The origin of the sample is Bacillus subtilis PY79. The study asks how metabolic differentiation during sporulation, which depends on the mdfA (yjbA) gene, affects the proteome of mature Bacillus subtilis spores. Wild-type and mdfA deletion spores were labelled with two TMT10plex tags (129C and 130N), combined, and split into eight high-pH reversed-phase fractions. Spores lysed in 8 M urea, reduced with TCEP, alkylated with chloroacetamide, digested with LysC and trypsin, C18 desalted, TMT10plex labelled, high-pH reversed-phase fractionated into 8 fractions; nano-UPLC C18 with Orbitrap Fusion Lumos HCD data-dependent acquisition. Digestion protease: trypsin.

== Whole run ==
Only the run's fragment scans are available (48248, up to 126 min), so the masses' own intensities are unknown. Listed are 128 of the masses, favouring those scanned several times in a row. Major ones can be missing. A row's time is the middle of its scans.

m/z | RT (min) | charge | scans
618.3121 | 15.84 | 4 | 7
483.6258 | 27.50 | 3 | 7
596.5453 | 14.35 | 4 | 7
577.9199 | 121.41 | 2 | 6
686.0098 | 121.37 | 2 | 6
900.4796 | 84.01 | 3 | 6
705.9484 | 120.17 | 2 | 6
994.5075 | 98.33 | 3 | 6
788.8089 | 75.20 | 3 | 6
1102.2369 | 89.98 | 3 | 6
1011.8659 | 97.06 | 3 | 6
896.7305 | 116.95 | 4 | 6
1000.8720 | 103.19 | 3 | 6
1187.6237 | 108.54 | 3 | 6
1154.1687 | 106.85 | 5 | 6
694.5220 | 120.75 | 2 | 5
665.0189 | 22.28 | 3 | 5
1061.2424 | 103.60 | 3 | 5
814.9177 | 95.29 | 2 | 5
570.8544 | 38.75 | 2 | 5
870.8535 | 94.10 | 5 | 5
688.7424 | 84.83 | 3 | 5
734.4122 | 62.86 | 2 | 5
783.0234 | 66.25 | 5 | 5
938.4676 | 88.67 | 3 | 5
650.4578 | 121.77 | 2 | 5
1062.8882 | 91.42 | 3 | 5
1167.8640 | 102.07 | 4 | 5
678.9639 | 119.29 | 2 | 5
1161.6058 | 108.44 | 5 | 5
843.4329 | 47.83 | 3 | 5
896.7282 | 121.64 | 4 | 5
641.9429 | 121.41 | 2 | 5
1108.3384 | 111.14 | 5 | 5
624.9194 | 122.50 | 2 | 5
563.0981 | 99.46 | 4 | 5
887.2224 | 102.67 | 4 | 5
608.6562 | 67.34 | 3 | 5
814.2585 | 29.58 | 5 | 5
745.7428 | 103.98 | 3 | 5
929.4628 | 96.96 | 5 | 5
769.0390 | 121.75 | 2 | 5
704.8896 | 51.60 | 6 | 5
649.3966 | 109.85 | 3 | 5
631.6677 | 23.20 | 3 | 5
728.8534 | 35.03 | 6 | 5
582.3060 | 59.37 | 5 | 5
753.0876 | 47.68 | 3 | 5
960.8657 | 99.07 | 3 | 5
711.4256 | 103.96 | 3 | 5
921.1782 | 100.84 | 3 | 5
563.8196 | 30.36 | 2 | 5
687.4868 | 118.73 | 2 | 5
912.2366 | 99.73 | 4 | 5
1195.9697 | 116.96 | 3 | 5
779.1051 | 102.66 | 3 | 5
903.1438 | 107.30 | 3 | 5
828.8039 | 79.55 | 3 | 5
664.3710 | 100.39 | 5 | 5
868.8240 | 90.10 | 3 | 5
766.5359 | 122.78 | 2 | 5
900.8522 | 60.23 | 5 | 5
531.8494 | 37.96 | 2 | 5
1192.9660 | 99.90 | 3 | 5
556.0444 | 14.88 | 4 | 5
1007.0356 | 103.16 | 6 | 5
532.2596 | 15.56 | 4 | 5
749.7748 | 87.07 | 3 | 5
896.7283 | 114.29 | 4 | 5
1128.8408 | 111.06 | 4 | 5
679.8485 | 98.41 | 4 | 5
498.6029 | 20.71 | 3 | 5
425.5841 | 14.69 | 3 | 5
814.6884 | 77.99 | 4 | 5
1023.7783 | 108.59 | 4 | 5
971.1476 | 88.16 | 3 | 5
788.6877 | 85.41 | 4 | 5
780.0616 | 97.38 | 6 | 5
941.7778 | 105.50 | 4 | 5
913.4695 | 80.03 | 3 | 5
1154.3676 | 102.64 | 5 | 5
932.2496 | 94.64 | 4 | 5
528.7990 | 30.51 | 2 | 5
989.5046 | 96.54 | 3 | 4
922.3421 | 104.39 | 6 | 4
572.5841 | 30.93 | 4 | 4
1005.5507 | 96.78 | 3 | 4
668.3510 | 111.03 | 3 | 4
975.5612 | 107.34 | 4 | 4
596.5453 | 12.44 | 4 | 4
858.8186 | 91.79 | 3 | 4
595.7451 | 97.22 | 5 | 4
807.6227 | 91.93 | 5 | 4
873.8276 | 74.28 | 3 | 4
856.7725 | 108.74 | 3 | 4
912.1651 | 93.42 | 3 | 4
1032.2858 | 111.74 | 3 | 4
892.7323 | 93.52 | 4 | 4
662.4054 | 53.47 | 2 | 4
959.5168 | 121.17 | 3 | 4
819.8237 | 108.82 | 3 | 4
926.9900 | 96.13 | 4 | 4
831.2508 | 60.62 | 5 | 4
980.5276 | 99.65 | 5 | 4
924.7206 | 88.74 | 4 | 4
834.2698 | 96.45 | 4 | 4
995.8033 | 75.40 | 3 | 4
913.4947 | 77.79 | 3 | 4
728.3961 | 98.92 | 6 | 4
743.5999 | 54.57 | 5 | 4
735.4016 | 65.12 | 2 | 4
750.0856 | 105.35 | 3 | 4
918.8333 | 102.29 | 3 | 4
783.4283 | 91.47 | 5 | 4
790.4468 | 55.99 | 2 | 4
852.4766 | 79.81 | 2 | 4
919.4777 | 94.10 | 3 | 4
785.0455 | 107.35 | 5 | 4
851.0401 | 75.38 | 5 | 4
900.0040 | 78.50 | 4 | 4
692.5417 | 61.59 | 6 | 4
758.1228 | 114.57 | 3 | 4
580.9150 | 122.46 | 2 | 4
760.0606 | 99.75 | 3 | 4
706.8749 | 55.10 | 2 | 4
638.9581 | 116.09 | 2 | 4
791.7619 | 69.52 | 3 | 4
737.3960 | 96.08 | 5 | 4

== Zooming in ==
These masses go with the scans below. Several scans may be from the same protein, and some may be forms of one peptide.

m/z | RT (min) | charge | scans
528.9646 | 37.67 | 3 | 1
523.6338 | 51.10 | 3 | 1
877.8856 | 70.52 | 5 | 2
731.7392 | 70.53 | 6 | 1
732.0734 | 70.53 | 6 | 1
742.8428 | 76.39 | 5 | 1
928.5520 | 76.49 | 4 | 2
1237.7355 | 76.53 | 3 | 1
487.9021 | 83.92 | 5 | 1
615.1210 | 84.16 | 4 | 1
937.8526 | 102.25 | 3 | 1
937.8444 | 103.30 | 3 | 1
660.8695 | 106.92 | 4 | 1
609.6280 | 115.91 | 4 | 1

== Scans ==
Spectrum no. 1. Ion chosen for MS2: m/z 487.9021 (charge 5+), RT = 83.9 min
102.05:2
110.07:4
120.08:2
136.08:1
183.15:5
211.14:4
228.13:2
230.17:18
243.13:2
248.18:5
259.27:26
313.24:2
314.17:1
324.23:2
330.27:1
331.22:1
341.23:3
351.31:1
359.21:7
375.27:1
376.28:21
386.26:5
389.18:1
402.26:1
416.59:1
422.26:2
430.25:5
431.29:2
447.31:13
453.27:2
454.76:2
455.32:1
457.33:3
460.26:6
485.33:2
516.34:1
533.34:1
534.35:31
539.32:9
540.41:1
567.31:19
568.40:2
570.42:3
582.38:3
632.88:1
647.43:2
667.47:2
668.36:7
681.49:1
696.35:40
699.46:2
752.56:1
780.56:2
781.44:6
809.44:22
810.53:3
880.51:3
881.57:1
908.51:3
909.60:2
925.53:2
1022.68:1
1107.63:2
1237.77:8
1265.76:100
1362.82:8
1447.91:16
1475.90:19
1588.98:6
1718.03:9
Assignment: (+229.16)-EAHELVK(+229.16)PILEAISAK(+229.16)
Reliability: 99%
From: 6-phosphogluconate dehydrogenase, NADP(+)-dependent, decarboxylating (gndA, P80859)
Annotated peaks: 376.28 y1 | 447.31 y2 | 534.35 y3 | 647.43 y4 | 359.21 b1 | 430.25 b2 | 567.31 b3 | 696.35 b4 | 809.44 b5 | 908.51 b6 | 454.76 b6++ | 1265.76 b7 | 1362.82 b8 | 1475.90 b9 | 1588.98 b10 | 1718.03 b11 | 516.34 y3-H2O | 331.22 a1 | 402.26 a2 | 539.32 a3 | 668.36 a4 | 781.44 a5 | 880.51 a6 | 1237.77 a7 | 1447.91 a9 | 183.15 internal PI-CO | 211.14 internal PI | 243.13 internal EL | 314.17 internal LEA | 324.23 internal PIL | 453.27 internal PILE | 455.32 internal K(+229.16)P | 457.33 internal VK(+229.16) | 568.40 internal K(+229.16)PI | 570.42 internal LVK(+229.16) | 667.47 internal LVK(+229.16)P | 681.49 internal K(+229.16)PIL | 699.46 internal ELVK(+229.16) | 102.05 immonium E | 110.07 immonium H | 230.17 intact tag

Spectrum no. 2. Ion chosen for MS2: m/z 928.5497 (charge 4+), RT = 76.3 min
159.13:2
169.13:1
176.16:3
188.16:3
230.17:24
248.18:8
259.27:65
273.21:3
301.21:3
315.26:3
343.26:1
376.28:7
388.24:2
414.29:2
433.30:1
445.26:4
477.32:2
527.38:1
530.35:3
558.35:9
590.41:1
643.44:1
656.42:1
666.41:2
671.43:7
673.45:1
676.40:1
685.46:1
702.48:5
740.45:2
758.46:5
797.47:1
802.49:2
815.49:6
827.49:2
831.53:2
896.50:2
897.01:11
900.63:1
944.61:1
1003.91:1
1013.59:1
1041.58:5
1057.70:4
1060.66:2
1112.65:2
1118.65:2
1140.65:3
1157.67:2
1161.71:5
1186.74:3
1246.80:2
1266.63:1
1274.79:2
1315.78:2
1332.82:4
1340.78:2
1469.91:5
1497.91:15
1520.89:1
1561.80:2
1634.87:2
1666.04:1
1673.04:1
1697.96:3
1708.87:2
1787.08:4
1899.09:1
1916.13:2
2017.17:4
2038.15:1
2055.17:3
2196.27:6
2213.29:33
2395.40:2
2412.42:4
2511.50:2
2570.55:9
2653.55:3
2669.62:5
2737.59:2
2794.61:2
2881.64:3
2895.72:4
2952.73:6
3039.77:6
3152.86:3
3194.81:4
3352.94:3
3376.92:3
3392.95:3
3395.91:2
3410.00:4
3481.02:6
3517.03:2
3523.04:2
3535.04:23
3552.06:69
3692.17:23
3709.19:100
Assignment: (+229.16)-ASGLLSGPEVK(+229.16)PVTENK(+229.16)EELIEAVRK(+229.16) isolated at M+1
Reliability: 99%
From: 6-phosphogluconate dehydrogenase, NADP(+)-dependent, decarboxylating (gndA, P80859)
Annotated peaks: 376.28 y1 | 702.48 y4 | 831.53 y5 | 944.61 y6 | 1057.70 y7 | 1186.74 y8 | 1315.78 y9 | 1673.04 y10 | 1787.08 y11 | 1916.13 y12 | 2017.17 y13 | 2213.29 y15 | 2570.55 y16 | 2669.62 y17 | 2895.72 y19 | 2952.73 y20 | 3039.77 y21 | 3152.86 y22 | 3410.00 y25 | 301.21 b1 | 388.24 b2 | 445.26 b3 | 558.35 b4 | 671.43 b5 | 758.46 b6 | 815.49 b7 | 1041.58 b9 | 1140.65 b10 | 1497.91 b11 | 2038.15 b16 | 685.46 y4-NH3 | 1899.09 y12-NH3 | 2196.27 y15-NH3 | 3392.95 y25-NH3 | 740.45 b6-H2O | 797.47 b7-H2O | 273.21 a1 | 530.35 a4 | 643.44 a5 | 1013.59 a9 | 1112.65 a10 | 1469.91 a11 | 230.17 intact tag

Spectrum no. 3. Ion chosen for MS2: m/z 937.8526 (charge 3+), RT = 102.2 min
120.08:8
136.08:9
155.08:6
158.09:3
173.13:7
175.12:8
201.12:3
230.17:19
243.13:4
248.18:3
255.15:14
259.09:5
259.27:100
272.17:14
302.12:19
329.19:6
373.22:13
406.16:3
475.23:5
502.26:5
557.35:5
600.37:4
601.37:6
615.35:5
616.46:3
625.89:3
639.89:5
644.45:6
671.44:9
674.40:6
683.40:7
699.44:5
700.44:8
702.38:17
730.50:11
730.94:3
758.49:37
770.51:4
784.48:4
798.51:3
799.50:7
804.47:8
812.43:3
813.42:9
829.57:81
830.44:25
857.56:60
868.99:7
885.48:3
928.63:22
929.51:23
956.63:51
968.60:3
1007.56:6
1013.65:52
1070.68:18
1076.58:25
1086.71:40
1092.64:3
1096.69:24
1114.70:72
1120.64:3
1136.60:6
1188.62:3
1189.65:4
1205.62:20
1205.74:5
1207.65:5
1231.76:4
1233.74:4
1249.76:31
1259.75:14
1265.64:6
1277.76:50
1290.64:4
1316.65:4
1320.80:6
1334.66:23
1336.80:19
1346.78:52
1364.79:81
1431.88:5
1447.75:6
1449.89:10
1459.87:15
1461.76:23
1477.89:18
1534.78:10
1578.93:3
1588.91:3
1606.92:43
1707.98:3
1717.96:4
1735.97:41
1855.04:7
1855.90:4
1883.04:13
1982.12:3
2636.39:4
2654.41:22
Assignment: (+229.16)-GK(+229.16)NVVGTYSIEEFVQSLETPR
Reliability: 99%
From: 6-phosphogluconate dehydrogenase, NADP(+)-dependent, decarboxylating (gndA, P80859)
Annotated peaks: 175.12 y1 | 272.17 y2 | 373.22 y3 | 502.26 y4 | 615.35 y5 | 702.38 y6 | 830.44 y7 | 929.51 y8 | 1076.58 y9 | 1205.62 y10 | 1334.66 y11 | 1447.75 y12 | 1534.78 y13 | 1855.90 y16 | 644.45 b2 | 758.49 b3 | 857.56 b4 | 956.63 b5 | 1013.65 b6 | 1114.70 b7 | 1277.76 b8 | 1364.79 b9 | 1477.89 b10 | 1606.92 b11 | 1735.97 b12 | 1883.04 b13 | 1982.12 b14 | 158.09 y1-NH3 | 255.15 y2-NH3 | 812.43 y7-H2O | 813.42 y7-NH3 | 1316.65 y11-H2O | 1096.69 b7-H2O | 1259.75 b8-H2O | 1346.78 b9-H2O | 1459.87 b10-H2O | 1588.91 b11-H2O | 1717.96 b12-H2O | 616.46 a2 | 730.50 a3 | 829.57 a4 | 928.63 a5 | 1086.71 a7 | 1249.76 a8 | 1336.80 a9 | 1449.89 a10 | 1578.93 a11 | 1707.98 a12 | 1855.04 a13 | 173.13 internal SI-CO | 201.12 internal SI | 243.13 internal IE | 259.09 internal EE | 406.16 internal EEF | 120.08 immonium F | 136.08 immonium Y | 230.17 intact tag

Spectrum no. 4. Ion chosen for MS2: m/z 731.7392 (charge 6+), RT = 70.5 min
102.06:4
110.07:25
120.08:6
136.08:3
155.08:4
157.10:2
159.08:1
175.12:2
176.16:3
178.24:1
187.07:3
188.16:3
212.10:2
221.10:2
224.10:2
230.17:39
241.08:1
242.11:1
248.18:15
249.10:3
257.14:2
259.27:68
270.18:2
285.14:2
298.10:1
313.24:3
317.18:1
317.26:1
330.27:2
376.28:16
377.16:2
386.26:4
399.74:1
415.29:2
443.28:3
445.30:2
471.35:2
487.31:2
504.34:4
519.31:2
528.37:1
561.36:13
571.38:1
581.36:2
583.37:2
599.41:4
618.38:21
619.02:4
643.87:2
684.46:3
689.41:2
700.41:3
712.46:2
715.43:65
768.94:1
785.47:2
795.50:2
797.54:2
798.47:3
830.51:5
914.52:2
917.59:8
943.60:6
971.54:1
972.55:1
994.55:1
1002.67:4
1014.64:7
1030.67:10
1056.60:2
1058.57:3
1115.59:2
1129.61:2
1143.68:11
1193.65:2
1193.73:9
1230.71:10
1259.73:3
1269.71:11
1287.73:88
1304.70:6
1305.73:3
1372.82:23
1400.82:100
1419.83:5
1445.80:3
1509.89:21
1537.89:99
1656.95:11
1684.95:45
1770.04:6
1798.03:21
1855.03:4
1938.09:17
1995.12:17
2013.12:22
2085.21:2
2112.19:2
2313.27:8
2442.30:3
Assignment: (+229.16)-NK(+229.16)ELAESGIHFIGTGVSGGEEGALK(+229.16)GPSIM(+15.99)PGGQK(+229.16)
Reliability: 99%
From: 6-phosphogluconate dehydrogenase, NADP(+)-dependent, decarboxylating (gndA, P80859)
Annotated peaks: 376.28 y1 | 504.34 y2 | 561.36 y3 | 618.38 y4 | 715.43 y5 | 972.55 y15++ | 830.51 b3 | 943.60 b4 | 1014.64 b5 | 1143.68 b6 | 1230.71 b7 | 1287.73 b8 | 1400.82 b9 | 1537.89 b10 | 1684.95 b11 | 1798.03 b12 | 619.02 b13+++ | 2013.12 b15 | 2112.19 b16 | 1056.60 b16++ | 2313.27 b19 | 2442.30 b20 | 487.31 y2-NH3 | 798.47 y6-CH4SO | 1269.71 b8-H2O | 1938.09 b14-H2O | 1995.12 b15-H2O | 1259.73 a8 | 1372.82 a9 | 1509.89 a10 | 1656.95 a11 | 1770.04 a12 | 155.08 internal GP | 157.10 internal GV | 159.08 internal GT | 187.07 internal GE | 212.10 internal PGG | 224.10 internal GPS-H2O | 242.11 internal GPS | 257.14 internal HF-CO | 285.14 internal HF | 415.29 internal K(+229.16)G | 471.35 internal LK(+229.16) | 528.37 internal LK(+229.16)G | 599.41 internal GALK(+229.16) | 102.06 immonium E | 110.07 immonium H | 120.08 immonium F | 230.17 intact tag

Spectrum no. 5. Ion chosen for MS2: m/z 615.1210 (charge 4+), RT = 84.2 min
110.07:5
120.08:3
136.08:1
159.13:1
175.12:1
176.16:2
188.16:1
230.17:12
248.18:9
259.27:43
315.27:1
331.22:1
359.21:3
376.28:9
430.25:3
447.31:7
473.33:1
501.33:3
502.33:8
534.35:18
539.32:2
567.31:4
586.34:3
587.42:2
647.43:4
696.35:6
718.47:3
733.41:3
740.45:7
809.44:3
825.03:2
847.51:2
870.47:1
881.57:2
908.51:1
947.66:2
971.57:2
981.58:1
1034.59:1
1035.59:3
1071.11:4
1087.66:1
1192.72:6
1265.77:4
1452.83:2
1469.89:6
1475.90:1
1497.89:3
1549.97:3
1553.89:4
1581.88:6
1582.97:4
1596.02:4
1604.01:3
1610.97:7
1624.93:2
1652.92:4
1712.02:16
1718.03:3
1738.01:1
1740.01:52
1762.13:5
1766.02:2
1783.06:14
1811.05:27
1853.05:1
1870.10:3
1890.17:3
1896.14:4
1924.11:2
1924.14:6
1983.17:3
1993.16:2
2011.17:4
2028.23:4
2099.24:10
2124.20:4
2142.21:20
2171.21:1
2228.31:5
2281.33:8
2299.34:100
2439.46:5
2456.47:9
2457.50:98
Assignment: unassigned

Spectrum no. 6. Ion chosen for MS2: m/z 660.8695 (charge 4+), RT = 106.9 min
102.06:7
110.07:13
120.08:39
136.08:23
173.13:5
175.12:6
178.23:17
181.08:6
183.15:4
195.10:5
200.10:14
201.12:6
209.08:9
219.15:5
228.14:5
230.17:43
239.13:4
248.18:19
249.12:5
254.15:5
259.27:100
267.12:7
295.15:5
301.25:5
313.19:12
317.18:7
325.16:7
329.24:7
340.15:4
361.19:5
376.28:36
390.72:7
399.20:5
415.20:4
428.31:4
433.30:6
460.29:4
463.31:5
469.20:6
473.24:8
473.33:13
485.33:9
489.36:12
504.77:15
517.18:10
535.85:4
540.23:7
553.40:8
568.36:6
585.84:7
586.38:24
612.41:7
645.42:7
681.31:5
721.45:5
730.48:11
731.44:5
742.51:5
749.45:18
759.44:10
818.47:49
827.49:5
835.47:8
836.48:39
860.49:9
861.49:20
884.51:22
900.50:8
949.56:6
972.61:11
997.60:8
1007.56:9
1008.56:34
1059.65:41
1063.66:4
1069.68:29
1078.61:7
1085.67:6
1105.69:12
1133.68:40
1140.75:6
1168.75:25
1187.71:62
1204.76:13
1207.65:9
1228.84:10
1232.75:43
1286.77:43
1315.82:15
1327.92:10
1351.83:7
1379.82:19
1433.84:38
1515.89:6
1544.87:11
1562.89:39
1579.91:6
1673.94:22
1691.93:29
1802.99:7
Assignment: (+229.16)-VVGTYSIEEFVQSLETPRK(+229.16)
Reliability: 99%
From: 6-phosphogluconate dehydrogenase, NADP(+)-dependent, decarboxylating (gndA, P80859)
Annotated peaks: 376.28 y1 | 730.48 y4 | 972.61 y6 | 1059.65 y7 | 1187.71 y8 | 1286.77 y9 | 1433.84 y10 | 1562.89 y11 | 1691.93 y12 | 329.24 b1 | 428.31 b2 | 485.33 b3 | 586.38 b4 | 749.45 b5 | 836.48 b6 | 949.56 b7 | 1078.61 b8 | 1207.65 b9 | 612.41 y3-NH3 | 585.84 y8-NH3++ | 1544.87 y11-H2O | 568.36 b4-H2O | 731.44 b5-H2O | 818.47 b6-H2O | 301.25 a1 | 721.45 a5 | 173.13 internal SI-CO | 201.12 internal SI | 228.14 internal VQ | 102.06 immonium E | 120.08 immonium F | 136.08 immonium Y | 230.17 intact tag

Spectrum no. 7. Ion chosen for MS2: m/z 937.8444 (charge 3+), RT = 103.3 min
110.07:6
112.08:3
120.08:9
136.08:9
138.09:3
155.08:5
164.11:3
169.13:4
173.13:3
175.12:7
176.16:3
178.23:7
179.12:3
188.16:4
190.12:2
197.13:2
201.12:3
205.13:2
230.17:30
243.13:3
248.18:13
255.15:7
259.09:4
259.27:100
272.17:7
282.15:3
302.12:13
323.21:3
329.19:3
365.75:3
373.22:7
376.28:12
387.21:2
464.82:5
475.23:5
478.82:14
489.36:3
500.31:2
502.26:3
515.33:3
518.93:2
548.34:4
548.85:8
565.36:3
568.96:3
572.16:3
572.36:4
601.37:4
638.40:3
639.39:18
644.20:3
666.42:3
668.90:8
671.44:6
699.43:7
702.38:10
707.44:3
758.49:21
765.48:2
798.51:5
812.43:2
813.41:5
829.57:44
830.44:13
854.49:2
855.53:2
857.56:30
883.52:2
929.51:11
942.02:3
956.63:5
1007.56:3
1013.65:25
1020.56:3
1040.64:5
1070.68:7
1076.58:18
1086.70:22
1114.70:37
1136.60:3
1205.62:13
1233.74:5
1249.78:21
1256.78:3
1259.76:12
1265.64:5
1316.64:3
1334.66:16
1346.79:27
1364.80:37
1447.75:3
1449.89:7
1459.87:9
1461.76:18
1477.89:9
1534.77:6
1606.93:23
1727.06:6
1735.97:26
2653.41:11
Same precursor as scan 3. Shared peaks include that scan's y6, y7, y8, y9, y10, y11, y12 and y13.
Assignment: (+229.16)-GK(+229.16)NVVGTYSIEEFVQSLETPR
Reliability: 99%
From: 6-phosphogluconate dehydrogenase, NADP(+)-dependent, decarboxylating (gndA, P80859)
Annotated peaks: 175.12 y1 | 272.17 y2 | 373.22 y3 | 502.26 y4 | 702.38 y6 | 830.44 y7 | 929.51 y8 | 1076.58 y9 | 1205.62 y10 | 1334.66 y11 | 1447.75 y12 | 1534.77 y13 | 758.49 b3 | 857.56 b4 | 956.63 b5 | 478.82 b5++ | 1013.65 b6 | 1114.70 b7 | 639.39 b8++ | 1364.80 b9 | 1477.89 b10 | 1606.93 b11 | 1735.97 b12 | 942.02 b13++ | 255.15 y2-NH3 | 812.43 y7-H2O | 813.41 y7-NH3 | 1316.64 y11-H2O | 548.85 b7-H2O++ | 1259.76 b8-H2O | 1346.79 b9-H2O | 1459.87 b10-H2O | 829.57 a4 | 1086.70 a7 | 1449.89 a10 | 173.13 internal SI-CO | 201.12 internal SI | 243.13 internal IE | 259.09 internal EE | 120.08 immonium F | 136.08 immonium Y | 230.17 intact tag

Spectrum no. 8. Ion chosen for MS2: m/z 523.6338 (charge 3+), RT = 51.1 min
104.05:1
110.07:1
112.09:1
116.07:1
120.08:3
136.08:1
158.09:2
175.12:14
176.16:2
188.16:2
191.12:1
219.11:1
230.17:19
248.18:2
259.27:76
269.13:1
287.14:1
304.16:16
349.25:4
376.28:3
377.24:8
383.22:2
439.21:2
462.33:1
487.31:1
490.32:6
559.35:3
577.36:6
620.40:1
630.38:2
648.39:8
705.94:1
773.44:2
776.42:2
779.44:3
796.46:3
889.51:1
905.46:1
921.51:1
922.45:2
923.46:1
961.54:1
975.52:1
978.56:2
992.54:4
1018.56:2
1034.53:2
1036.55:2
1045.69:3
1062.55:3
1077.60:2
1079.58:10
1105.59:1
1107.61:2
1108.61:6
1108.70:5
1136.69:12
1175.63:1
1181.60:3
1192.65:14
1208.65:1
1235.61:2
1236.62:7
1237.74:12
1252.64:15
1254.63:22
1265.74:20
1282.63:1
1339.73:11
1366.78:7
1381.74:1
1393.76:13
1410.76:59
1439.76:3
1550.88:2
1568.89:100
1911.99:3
Assignment: (+229.16)-FISAMK(+229.16)EER
Reliability: 99%
From: 6-phosphogluconate dehydrogenase, NADP(+)-dependent, decarboxylating (gndA, P80859)
Annotated peaks: 175.12 y1 | 304.16 y2 | 921.51 y5 | 992.54 y6 | 1079.58 y7 | 1192.65 y8 | 377.24 b1 | 490.32 b2 | 577.36 b3 | 648.39 b4 | 779.44 b5 | 1136.69 b6 | 1265.74 b7 | 158.09 y1-NH3 | 287.14 y2-NH3 | 773.44 y4-NH3 | 975.52 y6-NH3 | 1062.55 y7-NH3 | 1175.63 y8-NH3 | 559.35 b3-H2O | 630.38 b4-H2O | 349.25 a1 | 462.33 a2 | 620.40 a4 | 1108.70 a6 | 1237.74 a7 | 1568.89 precursor | 104.05 immonium M | 112.09 immonium R-NH3 | 120.08 immonium F | 230.17 intact tag

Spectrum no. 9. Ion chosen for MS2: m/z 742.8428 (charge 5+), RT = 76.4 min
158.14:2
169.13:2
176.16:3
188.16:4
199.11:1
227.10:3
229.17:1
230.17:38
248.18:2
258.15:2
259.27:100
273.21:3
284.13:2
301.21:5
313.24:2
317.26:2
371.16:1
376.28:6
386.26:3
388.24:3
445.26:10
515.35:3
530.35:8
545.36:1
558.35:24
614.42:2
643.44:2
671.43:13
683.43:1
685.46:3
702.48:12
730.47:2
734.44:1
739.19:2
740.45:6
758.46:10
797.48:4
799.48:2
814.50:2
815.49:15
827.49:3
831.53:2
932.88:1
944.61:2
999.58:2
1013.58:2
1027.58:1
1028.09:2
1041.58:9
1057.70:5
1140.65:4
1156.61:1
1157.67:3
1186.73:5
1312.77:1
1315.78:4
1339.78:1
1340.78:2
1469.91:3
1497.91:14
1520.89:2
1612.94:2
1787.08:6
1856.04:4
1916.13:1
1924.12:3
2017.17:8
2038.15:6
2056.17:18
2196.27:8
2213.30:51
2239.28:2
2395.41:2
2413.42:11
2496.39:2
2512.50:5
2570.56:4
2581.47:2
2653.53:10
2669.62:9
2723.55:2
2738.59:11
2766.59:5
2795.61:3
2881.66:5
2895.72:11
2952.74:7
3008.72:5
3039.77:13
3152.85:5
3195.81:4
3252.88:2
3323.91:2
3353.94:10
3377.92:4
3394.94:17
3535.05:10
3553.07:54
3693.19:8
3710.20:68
Assignment: (+229.16)-ASGLLSGPEVK(+229.16)PVTENK(+229.16)EELIEAVRK(+229.16)
Reliability: 99%
From: 6-phosphogluconate dehydrogenase, NADP(+)-dependent, decarboxylating (gndA, P80859)
Annotated peaks: 376.28 y1 | 702.48 y4 | 831.53 y5 | 944.61 y6 | 1057.70 y7 | 1186.73 y8 | 1315.78 y9 | 1787.08 y11 | 1916.13 y12 | 2017.17 y13 | 2213.30 y15 | 2570.56 y16 | 2669.62 y17 | 2895.72 y19 | 2952.74 y20 | 3039.77 y21 | 3152.85 y22 | 301.21 b1 | 388.24 b2 | 445.26 b3 | 558.35 b4 | 671.43 b5 | 758.46 b6 | 815.49 b7 | 1041.58 b9 | 1140.65 b10 | 1497.91 b11 | 1924.12 b15 | 2038.15 b16 | 2395.41 b17 | 2766.59 b20 | 3008.72 b22 | 515.35 y2-NH3 | 614.42 y3-NH3 | 685.46 y4-NH3 | 814.50 y5-NH3 | 2196.27 y15-NH3 | 740.45 b6-H2O | 797.48 b7-H2O | 273.21 a1 | 530.35 a4 | 643.44 a5 | 730.47 a6 | 1013.58 a9 | 1469.91 a11 | 2738.59 a20 | 3710.20 precursor | 199.11 internal PE-CO | 227.10 internal PE | 258.15 internal SGL | 284.13 internal GPE | 371.16 internal SGPE | 683.43 internal PEVK(+229.16) | 230.17 intact tag

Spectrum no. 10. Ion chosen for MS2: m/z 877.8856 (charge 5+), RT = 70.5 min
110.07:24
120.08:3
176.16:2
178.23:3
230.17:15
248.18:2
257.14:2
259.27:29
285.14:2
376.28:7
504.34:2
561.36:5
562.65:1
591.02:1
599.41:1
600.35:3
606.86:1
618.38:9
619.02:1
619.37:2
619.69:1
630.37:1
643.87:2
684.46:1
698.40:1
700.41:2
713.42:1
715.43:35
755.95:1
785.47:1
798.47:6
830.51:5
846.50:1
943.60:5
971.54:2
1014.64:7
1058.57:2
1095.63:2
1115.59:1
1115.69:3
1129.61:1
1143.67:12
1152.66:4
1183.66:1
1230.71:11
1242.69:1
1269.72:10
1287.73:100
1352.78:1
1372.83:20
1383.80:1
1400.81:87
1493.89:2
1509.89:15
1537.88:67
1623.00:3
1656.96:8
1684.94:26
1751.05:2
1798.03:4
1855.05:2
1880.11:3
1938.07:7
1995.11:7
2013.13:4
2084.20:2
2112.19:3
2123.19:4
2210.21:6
Same neutral mass as scan 4, at another charge and at about the same time. Recurring here: that scan's b13+++, b15, b16, y1, y2, y3, y4 and y5.
Assignment: (+229.16)-NK(+229.16)ELAESGIHFIGTGVSGGEEGALK(+229.16)GPSIM(+15.99)PGGQK(+229.16)
Reliability: 99%
From: 6-phosphogluconate dehydrogenase, NADP(+)-dependent, decarboxylating (gndA, P80859)
Annotated peaks: 376.28 y1 | 504.34 y2 | 561.36 y3 | 618.38 y4 | 715.43 y5 | 830.51 b3 | 943.60 b4 | 1014.64 b5 | 1143.67 b6 | 1230.71 b7 | 1287.73 b8 | 1400.81 b9 | 1537.88 b10 | 1684.94 b11 | 1798.03 b12 | 1855.05 b13 | 619.02 b13+++ | 2013.13 b15 | 2112.19 b16 | 698.40 y5-NH3 | 798.47 y6-CH4SO | 1095.63 y9-CH4SO | 1152.66 y10-CH4SO | 1623.00 y12-CH4SO | 1751.05 y14-CH4SO | 1880.11 y15-CH4SO | 2123.19 y18-CH4SO | 2210.21 y19-CH4SO | 606.86 b7-H2O++ | 1269.72 b8-H2O | 1383.80 b9-NH3 | 1938.07 b14-H2O | 1995.11 b15-H2O | 1115.69 a6 | 1372.83 a9 | 1656.96 a11 | 2084.20 a16 | 257.14 internal HF-CO | 285.14 internal HF | 599.41 internal GALK(+229.16) | 110.07 immonium H | 120.08 immonium F | 230.17 intact tag

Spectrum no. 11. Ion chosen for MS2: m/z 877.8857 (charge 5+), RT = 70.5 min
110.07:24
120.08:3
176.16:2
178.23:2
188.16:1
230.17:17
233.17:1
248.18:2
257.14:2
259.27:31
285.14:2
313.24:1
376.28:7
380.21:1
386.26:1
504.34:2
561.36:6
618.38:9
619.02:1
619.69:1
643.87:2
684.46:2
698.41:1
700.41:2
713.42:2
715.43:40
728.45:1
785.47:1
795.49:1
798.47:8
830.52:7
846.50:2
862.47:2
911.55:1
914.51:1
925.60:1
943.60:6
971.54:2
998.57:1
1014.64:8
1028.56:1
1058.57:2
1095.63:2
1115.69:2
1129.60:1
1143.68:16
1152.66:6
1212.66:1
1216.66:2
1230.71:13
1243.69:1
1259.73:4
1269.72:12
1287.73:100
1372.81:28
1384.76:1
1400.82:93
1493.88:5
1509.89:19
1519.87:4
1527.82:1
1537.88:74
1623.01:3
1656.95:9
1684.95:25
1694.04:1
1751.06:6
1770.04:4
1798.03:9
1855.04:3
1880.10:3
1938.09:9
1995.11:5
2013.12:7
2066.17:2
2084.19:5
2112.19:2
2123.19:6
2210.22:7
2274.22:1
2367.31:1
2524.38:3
The same precursor as scan 10 and at about the same time. Recurring here: that scan's b13+++, b15, b16, y1, y2, y3, y4 and y5.
Assignment: (+229.16)-NK(+229.16)ELAESGIHFIGTGVSGGEEGALK(+229.16)GPSIM(+15.99)PGGQK(+229.16)
Reliability: 99%
From: 6-phosphogluconate dehydrogenase, NADP(+)-dependent, decarboxylating (gndA, P80859)
Annotated peaks: 376.28 y1 | 504.34 y2 | 561.36 y3 | 618.38 y4 | 715.43 y5 | 862.47 y6 | 1216.66 y10 | 2274.22 y19 | 830.52 b3 | 943.60 b4 | 1014.64 b5 | 1143.68 b6 | 1230.71 b7 | 1287.73 b8 | 1400.82 b9 | 1537.88 b10 | 1684.95 b11 | 1798.03 b12 | 1855.04 b13 | 619.02 b13+++ | 2013.12 b15 | 2112.19 b16 | 698.41 y5-NH3 | 798.47 y6-CH4SO | 911.55 y7-CH4SO | 1095.63 y9-CH4SO | 1152.66 y10-CH4SO | 1623.01 y12-CH4SO | 1694.04 y13-CH4SO | 1751.06 y14-CH4SO | 1880.10 y15-CH4SO | 1028.56 y16-NH3++ | 2066.17 y17-CH4SO | 2123.19 y18-CH4SO | 2210.22 y19-CH4SO | 2524.38 y23-CH4SO | 1269.72 b8-H2O | 1519.87 b10-H2O | 1938.09 b14-H2O | 1995.11 b15-H2O | 1212.66 b20-H2O++ | 1115.69 a6 | 1259.73 a8 | 1372.81 a9 | 1656.95 a11 | 1770.04 a12 | 2084.19 a16 | 257.14 internal HF-CO | 285.14 internal HF | 110.07 immonium H | 120.08 immonium F | 230.17 intact tag

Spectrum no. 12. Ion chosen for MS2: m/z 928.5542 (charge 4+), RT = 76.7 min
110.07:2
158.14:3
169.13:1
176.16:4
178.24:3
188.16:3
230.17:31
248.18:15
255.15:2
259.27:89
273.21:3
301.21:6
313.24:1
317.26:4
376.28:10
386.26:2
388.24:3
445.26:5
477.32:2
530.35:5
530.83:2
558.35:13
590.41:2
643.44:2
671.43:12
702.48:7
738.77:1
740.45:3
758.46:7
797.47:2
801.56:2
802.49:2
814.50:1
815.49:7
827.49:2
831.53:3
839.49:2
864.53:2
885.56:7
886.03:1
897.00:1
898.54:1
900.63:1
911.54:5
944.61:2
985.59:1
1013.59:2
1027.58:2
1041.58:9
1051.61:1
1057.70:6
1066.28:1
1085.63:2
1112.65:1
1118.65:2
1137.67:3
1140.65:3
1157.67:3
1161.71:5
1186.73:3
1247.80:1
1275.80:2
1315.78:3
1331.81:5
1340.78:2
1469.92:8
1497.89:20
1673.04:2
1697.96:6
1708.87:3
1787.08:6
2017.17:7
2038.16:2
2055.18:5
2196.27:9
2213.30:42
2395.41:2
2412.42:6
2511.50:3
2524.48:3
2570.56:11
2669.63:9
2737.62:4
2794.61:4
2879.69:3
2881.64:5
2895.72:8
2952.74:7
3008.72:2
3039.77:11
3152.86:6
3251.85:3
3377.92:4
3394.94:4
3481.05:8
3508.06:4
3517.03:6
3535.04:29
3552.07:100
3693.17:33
Assignment: (+229.16)-ASGLLSGPEVK(+229.16)PVTENK(+229.16)EELIEAVRK(+229.16) isolated at M+1
Reliability: 99%
From: 6-phosphogluconate dehydrogenase, NADP(+)-dependent, decarboxylating (gndA, P80859)
Annotated peaks: 376.28 y1 | 702.48 y4 | 831.53 y5 | 944.61 y6 | 1057.70 y7 | 1186.73 y8 | 1315.78 y9 | 1673.04 y10 | 1787.08 y11 | 2017.17 y13 | 2213.30 y15 | 2570.56 y16 | 2669.63 y17 | 2895.72 y19 | 2952.74 y20 | 3039.77 y21 | 3152.86 y22 | 301.21 b1 | 388.24 b2 | 445.26 b3 | 558.35 b4 | 671.43 b5 | 758.46 b6 | 815.49 b7 | 1041.58 b9 | 1140.65 b10 | 2038.16 b16 | 2395.41 b17 | 2524.48 b18 | 2879.69 b21 | 3008.72 b22 | 814.50 y5-NH3 | 2196.27 y15-NH3 | 740.45 b6-H2O | 797.47 b7-H2O | 273.21 a1 | 530.35 a4 | 643.44 a5 | 1013.59 a9 | 1112.65 a10 | 230.17 intact tag

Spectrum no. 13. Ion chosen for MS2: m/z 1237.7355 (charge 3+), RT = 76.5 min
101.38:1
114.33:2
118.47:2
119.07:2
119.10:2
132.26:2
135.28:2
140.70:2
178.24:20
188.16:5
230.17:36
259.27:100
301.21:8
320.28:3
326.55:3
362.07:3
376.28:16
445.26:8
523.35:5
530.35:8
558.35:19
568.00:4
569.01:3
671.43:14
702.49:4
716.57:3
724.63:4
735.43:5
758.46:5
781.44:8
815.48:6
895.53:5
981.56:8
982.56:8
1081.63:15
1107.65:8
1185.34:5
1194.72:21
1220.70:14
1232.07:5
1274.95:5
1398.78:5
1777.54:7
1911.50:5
Assignment: (+229.16)-ASGLLSGPEVK(+229.16)PVTENK(+229.16)EELIEAVRK(+229.16) isolated at M+1
Reliability: 75%
Close rivals: (+229.16)-ASGLLSGPEVK(+229.16)PVTEN(+0.98)K(+229.16)EELIEAVRK(+229.16) [15%]
From: 6-phosphogluconate dehydrogenase, NADP(+)-dependent, decarboxylating (gndA, P80859)
Annotated peaks, assuming the first: 376.28 y1 | 702.49 y4 | 301.21 b1 | 445.26 b3 | 558.35 b4 | 671.43 b5 | 758.46 b6 | 815.48 b7 | 530.35 a4 | 230.17 intact tag

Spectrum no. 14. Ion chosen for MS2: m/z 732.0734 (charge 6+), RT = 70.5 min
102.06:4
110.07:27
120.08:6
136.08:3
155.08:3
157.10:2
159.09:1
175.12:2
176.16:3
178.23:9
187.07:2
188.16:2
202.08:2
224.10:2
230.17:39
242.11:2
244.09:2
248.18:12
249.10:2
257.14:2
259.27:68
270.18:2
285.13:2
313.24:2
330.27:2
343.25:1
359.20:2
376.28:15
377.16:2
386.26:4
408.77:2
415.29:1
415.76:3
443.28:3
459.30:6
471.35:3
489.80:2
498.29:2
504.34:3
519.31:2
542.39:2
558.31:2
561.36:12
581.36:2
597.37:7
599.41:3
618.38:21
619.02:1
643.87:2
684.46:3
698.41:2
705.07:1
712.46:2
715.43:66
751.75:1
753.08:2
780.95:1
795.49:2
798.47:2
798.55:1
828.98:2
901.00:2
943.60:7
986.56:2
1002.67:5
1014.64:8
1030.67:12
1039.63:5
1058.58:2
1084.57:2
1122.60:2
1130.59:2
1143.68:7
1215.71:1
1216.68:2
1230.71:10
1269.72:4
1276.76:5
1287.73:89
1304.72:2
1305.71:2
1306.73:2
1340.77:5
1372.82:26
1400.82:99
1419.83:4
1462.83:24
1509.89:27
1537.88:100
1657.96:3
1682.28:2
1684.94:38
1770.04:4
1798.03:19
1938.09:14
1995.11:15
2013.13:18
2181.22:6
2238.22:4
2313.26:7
Assignment: (+229.16)-NK(+229.16)ELAESGIHFIGTGVSGGEEGALK(+229.16)GPSIM(+15.99)PGGQK(+229.16) isolated at M+2
Reliability: 98%
From: 6-phosphogluconate dehydrogenase, NADP(+)-dependent, decarboxylating (gndA, P80859)
Annotated peaks: 376.28 y1 | 504.34 y2 | 561.36 y3 | 618.38 y4 | 715.43 y5 | 415.76 b3++ | 943.60 b4 | 1014.64 b5 | 1143.68 b6 | 1230.71 b7 | 1287.73 b8 | 1400.82 b9 | 1537.88 b10 | 1684.94 b11 | 1798.03 b12 | 619.02 b13+++ | 2013.13 b15 | 2313.26 b19 | 698.41 y5-NH3 | 798.47 y6-CH4SO | 1269.72 b8-H2O | 1938.09 b14-H2O | 1995.11 b15-H2O | 2181.22 b17-H2O | 2238.22 b18-H2O | 1372.82 a9 | 1509.89 a10 | 1770.04 a12 | 155.08 internal GP | 157.10 internal GV | 187.07 internal GE | 202.08 internal SGG | 224.10 internal GPS-H2O | 242.11 internal GPS | 244.09 internal GGE | 257.14 internal HF-CO | 285.13 internal HF | 415.29 internal K(+229.16)G | 471.35 internal LK(+229.16) | 542.39 internal ALK(+229.16) | 599.41 internal GALK(+229.16) | 102.06 immonium E | 110.07 immonium H | 120.08 immonium F | 230.17 intact tag

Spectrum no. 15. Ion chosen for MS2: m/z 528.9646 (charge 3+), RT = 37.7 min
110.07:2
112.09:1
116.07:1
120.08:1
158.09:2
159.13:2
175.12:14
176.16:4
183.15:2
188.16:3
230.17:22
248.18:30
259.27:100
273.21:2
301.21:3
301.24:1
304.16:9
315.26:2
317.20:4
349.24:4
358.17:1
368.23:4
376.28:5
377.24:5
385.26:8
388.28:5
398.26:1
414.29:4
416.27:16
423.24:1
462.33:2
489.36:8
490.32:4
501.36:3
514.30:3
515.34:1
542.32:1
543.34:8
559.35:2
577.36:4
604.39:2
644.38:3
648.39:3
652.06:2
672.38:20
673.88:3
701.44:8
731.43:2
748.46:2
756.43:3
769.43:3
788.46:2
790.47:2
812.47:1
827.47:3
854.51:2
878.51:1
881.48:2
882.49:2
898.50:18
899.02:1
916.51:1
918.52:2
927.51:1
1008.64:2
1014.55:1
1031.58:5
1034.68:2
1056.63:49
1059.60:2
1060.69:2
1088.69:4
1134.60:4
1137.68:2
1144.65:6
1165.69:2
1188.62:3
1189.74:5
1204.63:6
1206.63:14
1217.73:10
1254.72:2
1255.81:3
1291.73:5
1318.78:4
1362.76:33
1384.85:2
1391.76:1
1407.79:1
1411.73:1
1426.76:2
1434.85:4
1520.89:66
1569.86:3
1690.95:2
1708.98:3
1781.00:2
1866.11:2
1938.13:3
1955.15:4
Against scan 8, the neutral mass is about 15.99 Da heavier. Shared peaks include that scan's b1, b2, b3, b4, y1 and y2.
Assignment: (+229.16)-FISAM(+15.99)K(+229.16)EER
Reliability: 90%
From: 6-phosphogluconate dehydrogenase, NADP(+)-dependent, decarboxylating (gndA, P80859)
Annotated peaks: 175.12 y1 | 304.16 y2 | 790.47 y4 | 377.24 b1 | 490.32 b2 | 577.36 b3 | 648.39 b4 | 158.09 y1-NH3 | 1031.58 y7-CH4SO | 1144.65 y8-CH4SO | 559.35 b3-H2O | 731.43 b5-CH4SO | 1088.69 b6-CH4SO | 1217.73 b7-CH4SO | 349.24 a1 | 462.33 a2 | 112.09 immonium R-NH3 | 120.08 immonium F | 230.17 intact tag

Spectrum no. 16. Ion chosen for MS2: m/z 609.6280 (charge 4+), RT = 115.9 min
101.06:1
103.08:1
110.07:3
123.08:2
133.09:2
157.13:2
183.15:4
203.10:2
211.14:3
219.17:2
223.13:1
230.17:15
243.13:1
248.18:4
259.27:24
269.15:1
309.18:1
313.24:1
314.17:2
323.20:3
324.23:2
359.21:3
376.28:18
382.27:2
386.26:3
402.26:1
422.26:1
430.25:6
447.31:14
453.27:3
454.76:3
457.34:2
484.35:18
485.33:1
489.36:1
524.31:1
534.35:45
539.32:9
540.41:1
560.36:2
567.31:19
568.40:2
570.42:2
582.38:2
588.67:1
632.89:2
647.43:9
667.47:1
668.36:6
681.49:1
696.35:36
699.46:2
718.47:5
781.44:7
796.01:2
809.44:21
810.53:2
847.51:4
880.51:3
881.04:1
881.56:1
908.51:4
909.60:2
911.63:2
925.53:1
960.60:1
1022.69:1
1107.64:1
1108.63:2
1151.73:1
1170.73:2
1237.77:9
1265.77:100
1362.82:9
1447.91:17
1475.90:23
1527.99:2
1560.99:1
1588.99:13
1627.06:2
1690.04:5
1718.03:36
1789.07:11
Same neutral mass as scan 1, in a different charge state, but 32 min later. Shared peaks include scan 1's b8, b9, b10, b11, y1, y2, y3 and y4.
Assignment: (+229.16)-EAHELVK(+229.16)PILEAISAK(+229.16)
Reliability: 99%
From: 6-phosphogluconate dehydrogenase, NADP(+)-dependent, decarboxylating (gndA, P80859)
Annotated peaks: 376.28 y1 | 447.31 y2 | 534.35 y3 | 647.43 y4 | 718.47 y5 | 847.51 y6 | 960.60 y7 | 1170.73 y9 | 1527.99 y10 | 1627.06 y11 | 359.21 b1 | 430.25 b2 | 567.31 b3 | 696.35 b4 | 809.44 b5 | 908.51 b6 | 454.76 b6++ | 1265.77 b7 | 1362.82 b8 | 1475.90 b9 | 1588.99 b10 | 1718.03 b11 | 1789.07 b12 | 402.26 a2 | 539.32 a3 | 668.36 a4 | 781.44 a5 | 880.51 a6 | 1237.77 a7 | 1447.91 a9 | 1560.99 a10 | 1690.04 a11 | 183.15 internal PI-CO | 211.14 internal PI | 243.13 internal EL | 314.17 internal LEA | 324.23 internal PIL | 453.27 internal PILE | 457.34 internal VK(+229.16) | 524.31 internal PILEA | 568.40 internal K(+229.16)PI | 570.42 internal LVK(+229.16) | 667.47 internal LVK(+229.16)P | 681.49 internal K(+229.16)PIL | 699.46 internal ELVK(+229.16) | 110.07 immonium H | 230.17 intact tag

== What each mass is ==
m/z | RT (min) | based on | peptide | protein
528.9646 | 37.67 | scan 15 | (+229.16)-FISAM(+15.99)K(+229.16)EER | gndA
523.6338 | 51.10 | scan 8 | (+229.16)-FISAMK(+229.16)EER | gndA
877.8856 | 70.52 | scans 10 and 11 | (+229.16)-NK(+229.16)ELAESGIHFIGTGVSGGEEGALK(+229.16)GPSIM(+15.99)PGGQK(+229.16) | gndA
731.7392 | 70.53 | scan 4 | (+229.16)-NK(+229.16)ELAESGIHFIGTGVSGGEEGALK(+229.16)GPSIM(+15.99)PGGQK(+229.16) | gndA
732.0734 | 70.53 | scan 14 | (+229.16)-NK(+229.16)ELAESGIHFIGTGVSGGEEGALK(+229.16)GPSIM(+15.99)PGGQK(+229.16) isolated at M+2 | gndA
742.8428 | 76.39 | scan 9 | (+229.16)-ASGLLSGPEVK(+229.16)PVTENK(+229.16)EELIEAVRK(+229.16) | gndA
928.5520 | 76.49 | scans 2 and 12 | (+229.16)-ASGLLSGPEVK(+229.16)PVTENK(+229.16)EELIEAVRK(+229.16) isolated at M+1 | gndA
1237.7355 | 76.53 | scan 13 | (+229.16)-ASGLLSGPEVK(+229.16)PVTENK(+229.16)EELIEAVRK(+229.16) isolated at M+1 (uncertain) | gndA
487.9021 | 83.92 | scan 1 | (+229.16)-EAHELVK(+229.16)PILEAISAK(+229.16) | gndA
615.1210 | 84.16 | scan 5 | unassigned | -
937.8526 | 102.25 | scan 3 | (+229.16)-GK(+229.16)NVVGTYSIEEFVQSLETPR | gndA
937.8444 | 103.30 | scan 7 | (+229.16)-GK(+229.16)NVVGTYSIEEFVQSLETPR | gndA
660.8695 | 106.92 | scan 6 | (+229.16)-VVGTYSIEEFVQSLETPRK(+229.16) | gndA
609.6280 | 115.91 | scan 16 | (+229.16)-EAHELVK(+229.16)PILEAISAK(+229.16) | gndA

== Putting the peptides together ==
- Scans 1, 2, 3, 4, 6, 7, 8, 9, 10, 11, 12, 13, 14, 15 and 16: 6 peptides of 6-phosphogluconate dehydrogenase, NADP(+)-dependent, decarboxylating (gndA, P80859). These scans cover residues 48-69, 112-162, 288-296 and 299-324 of its 469 residues.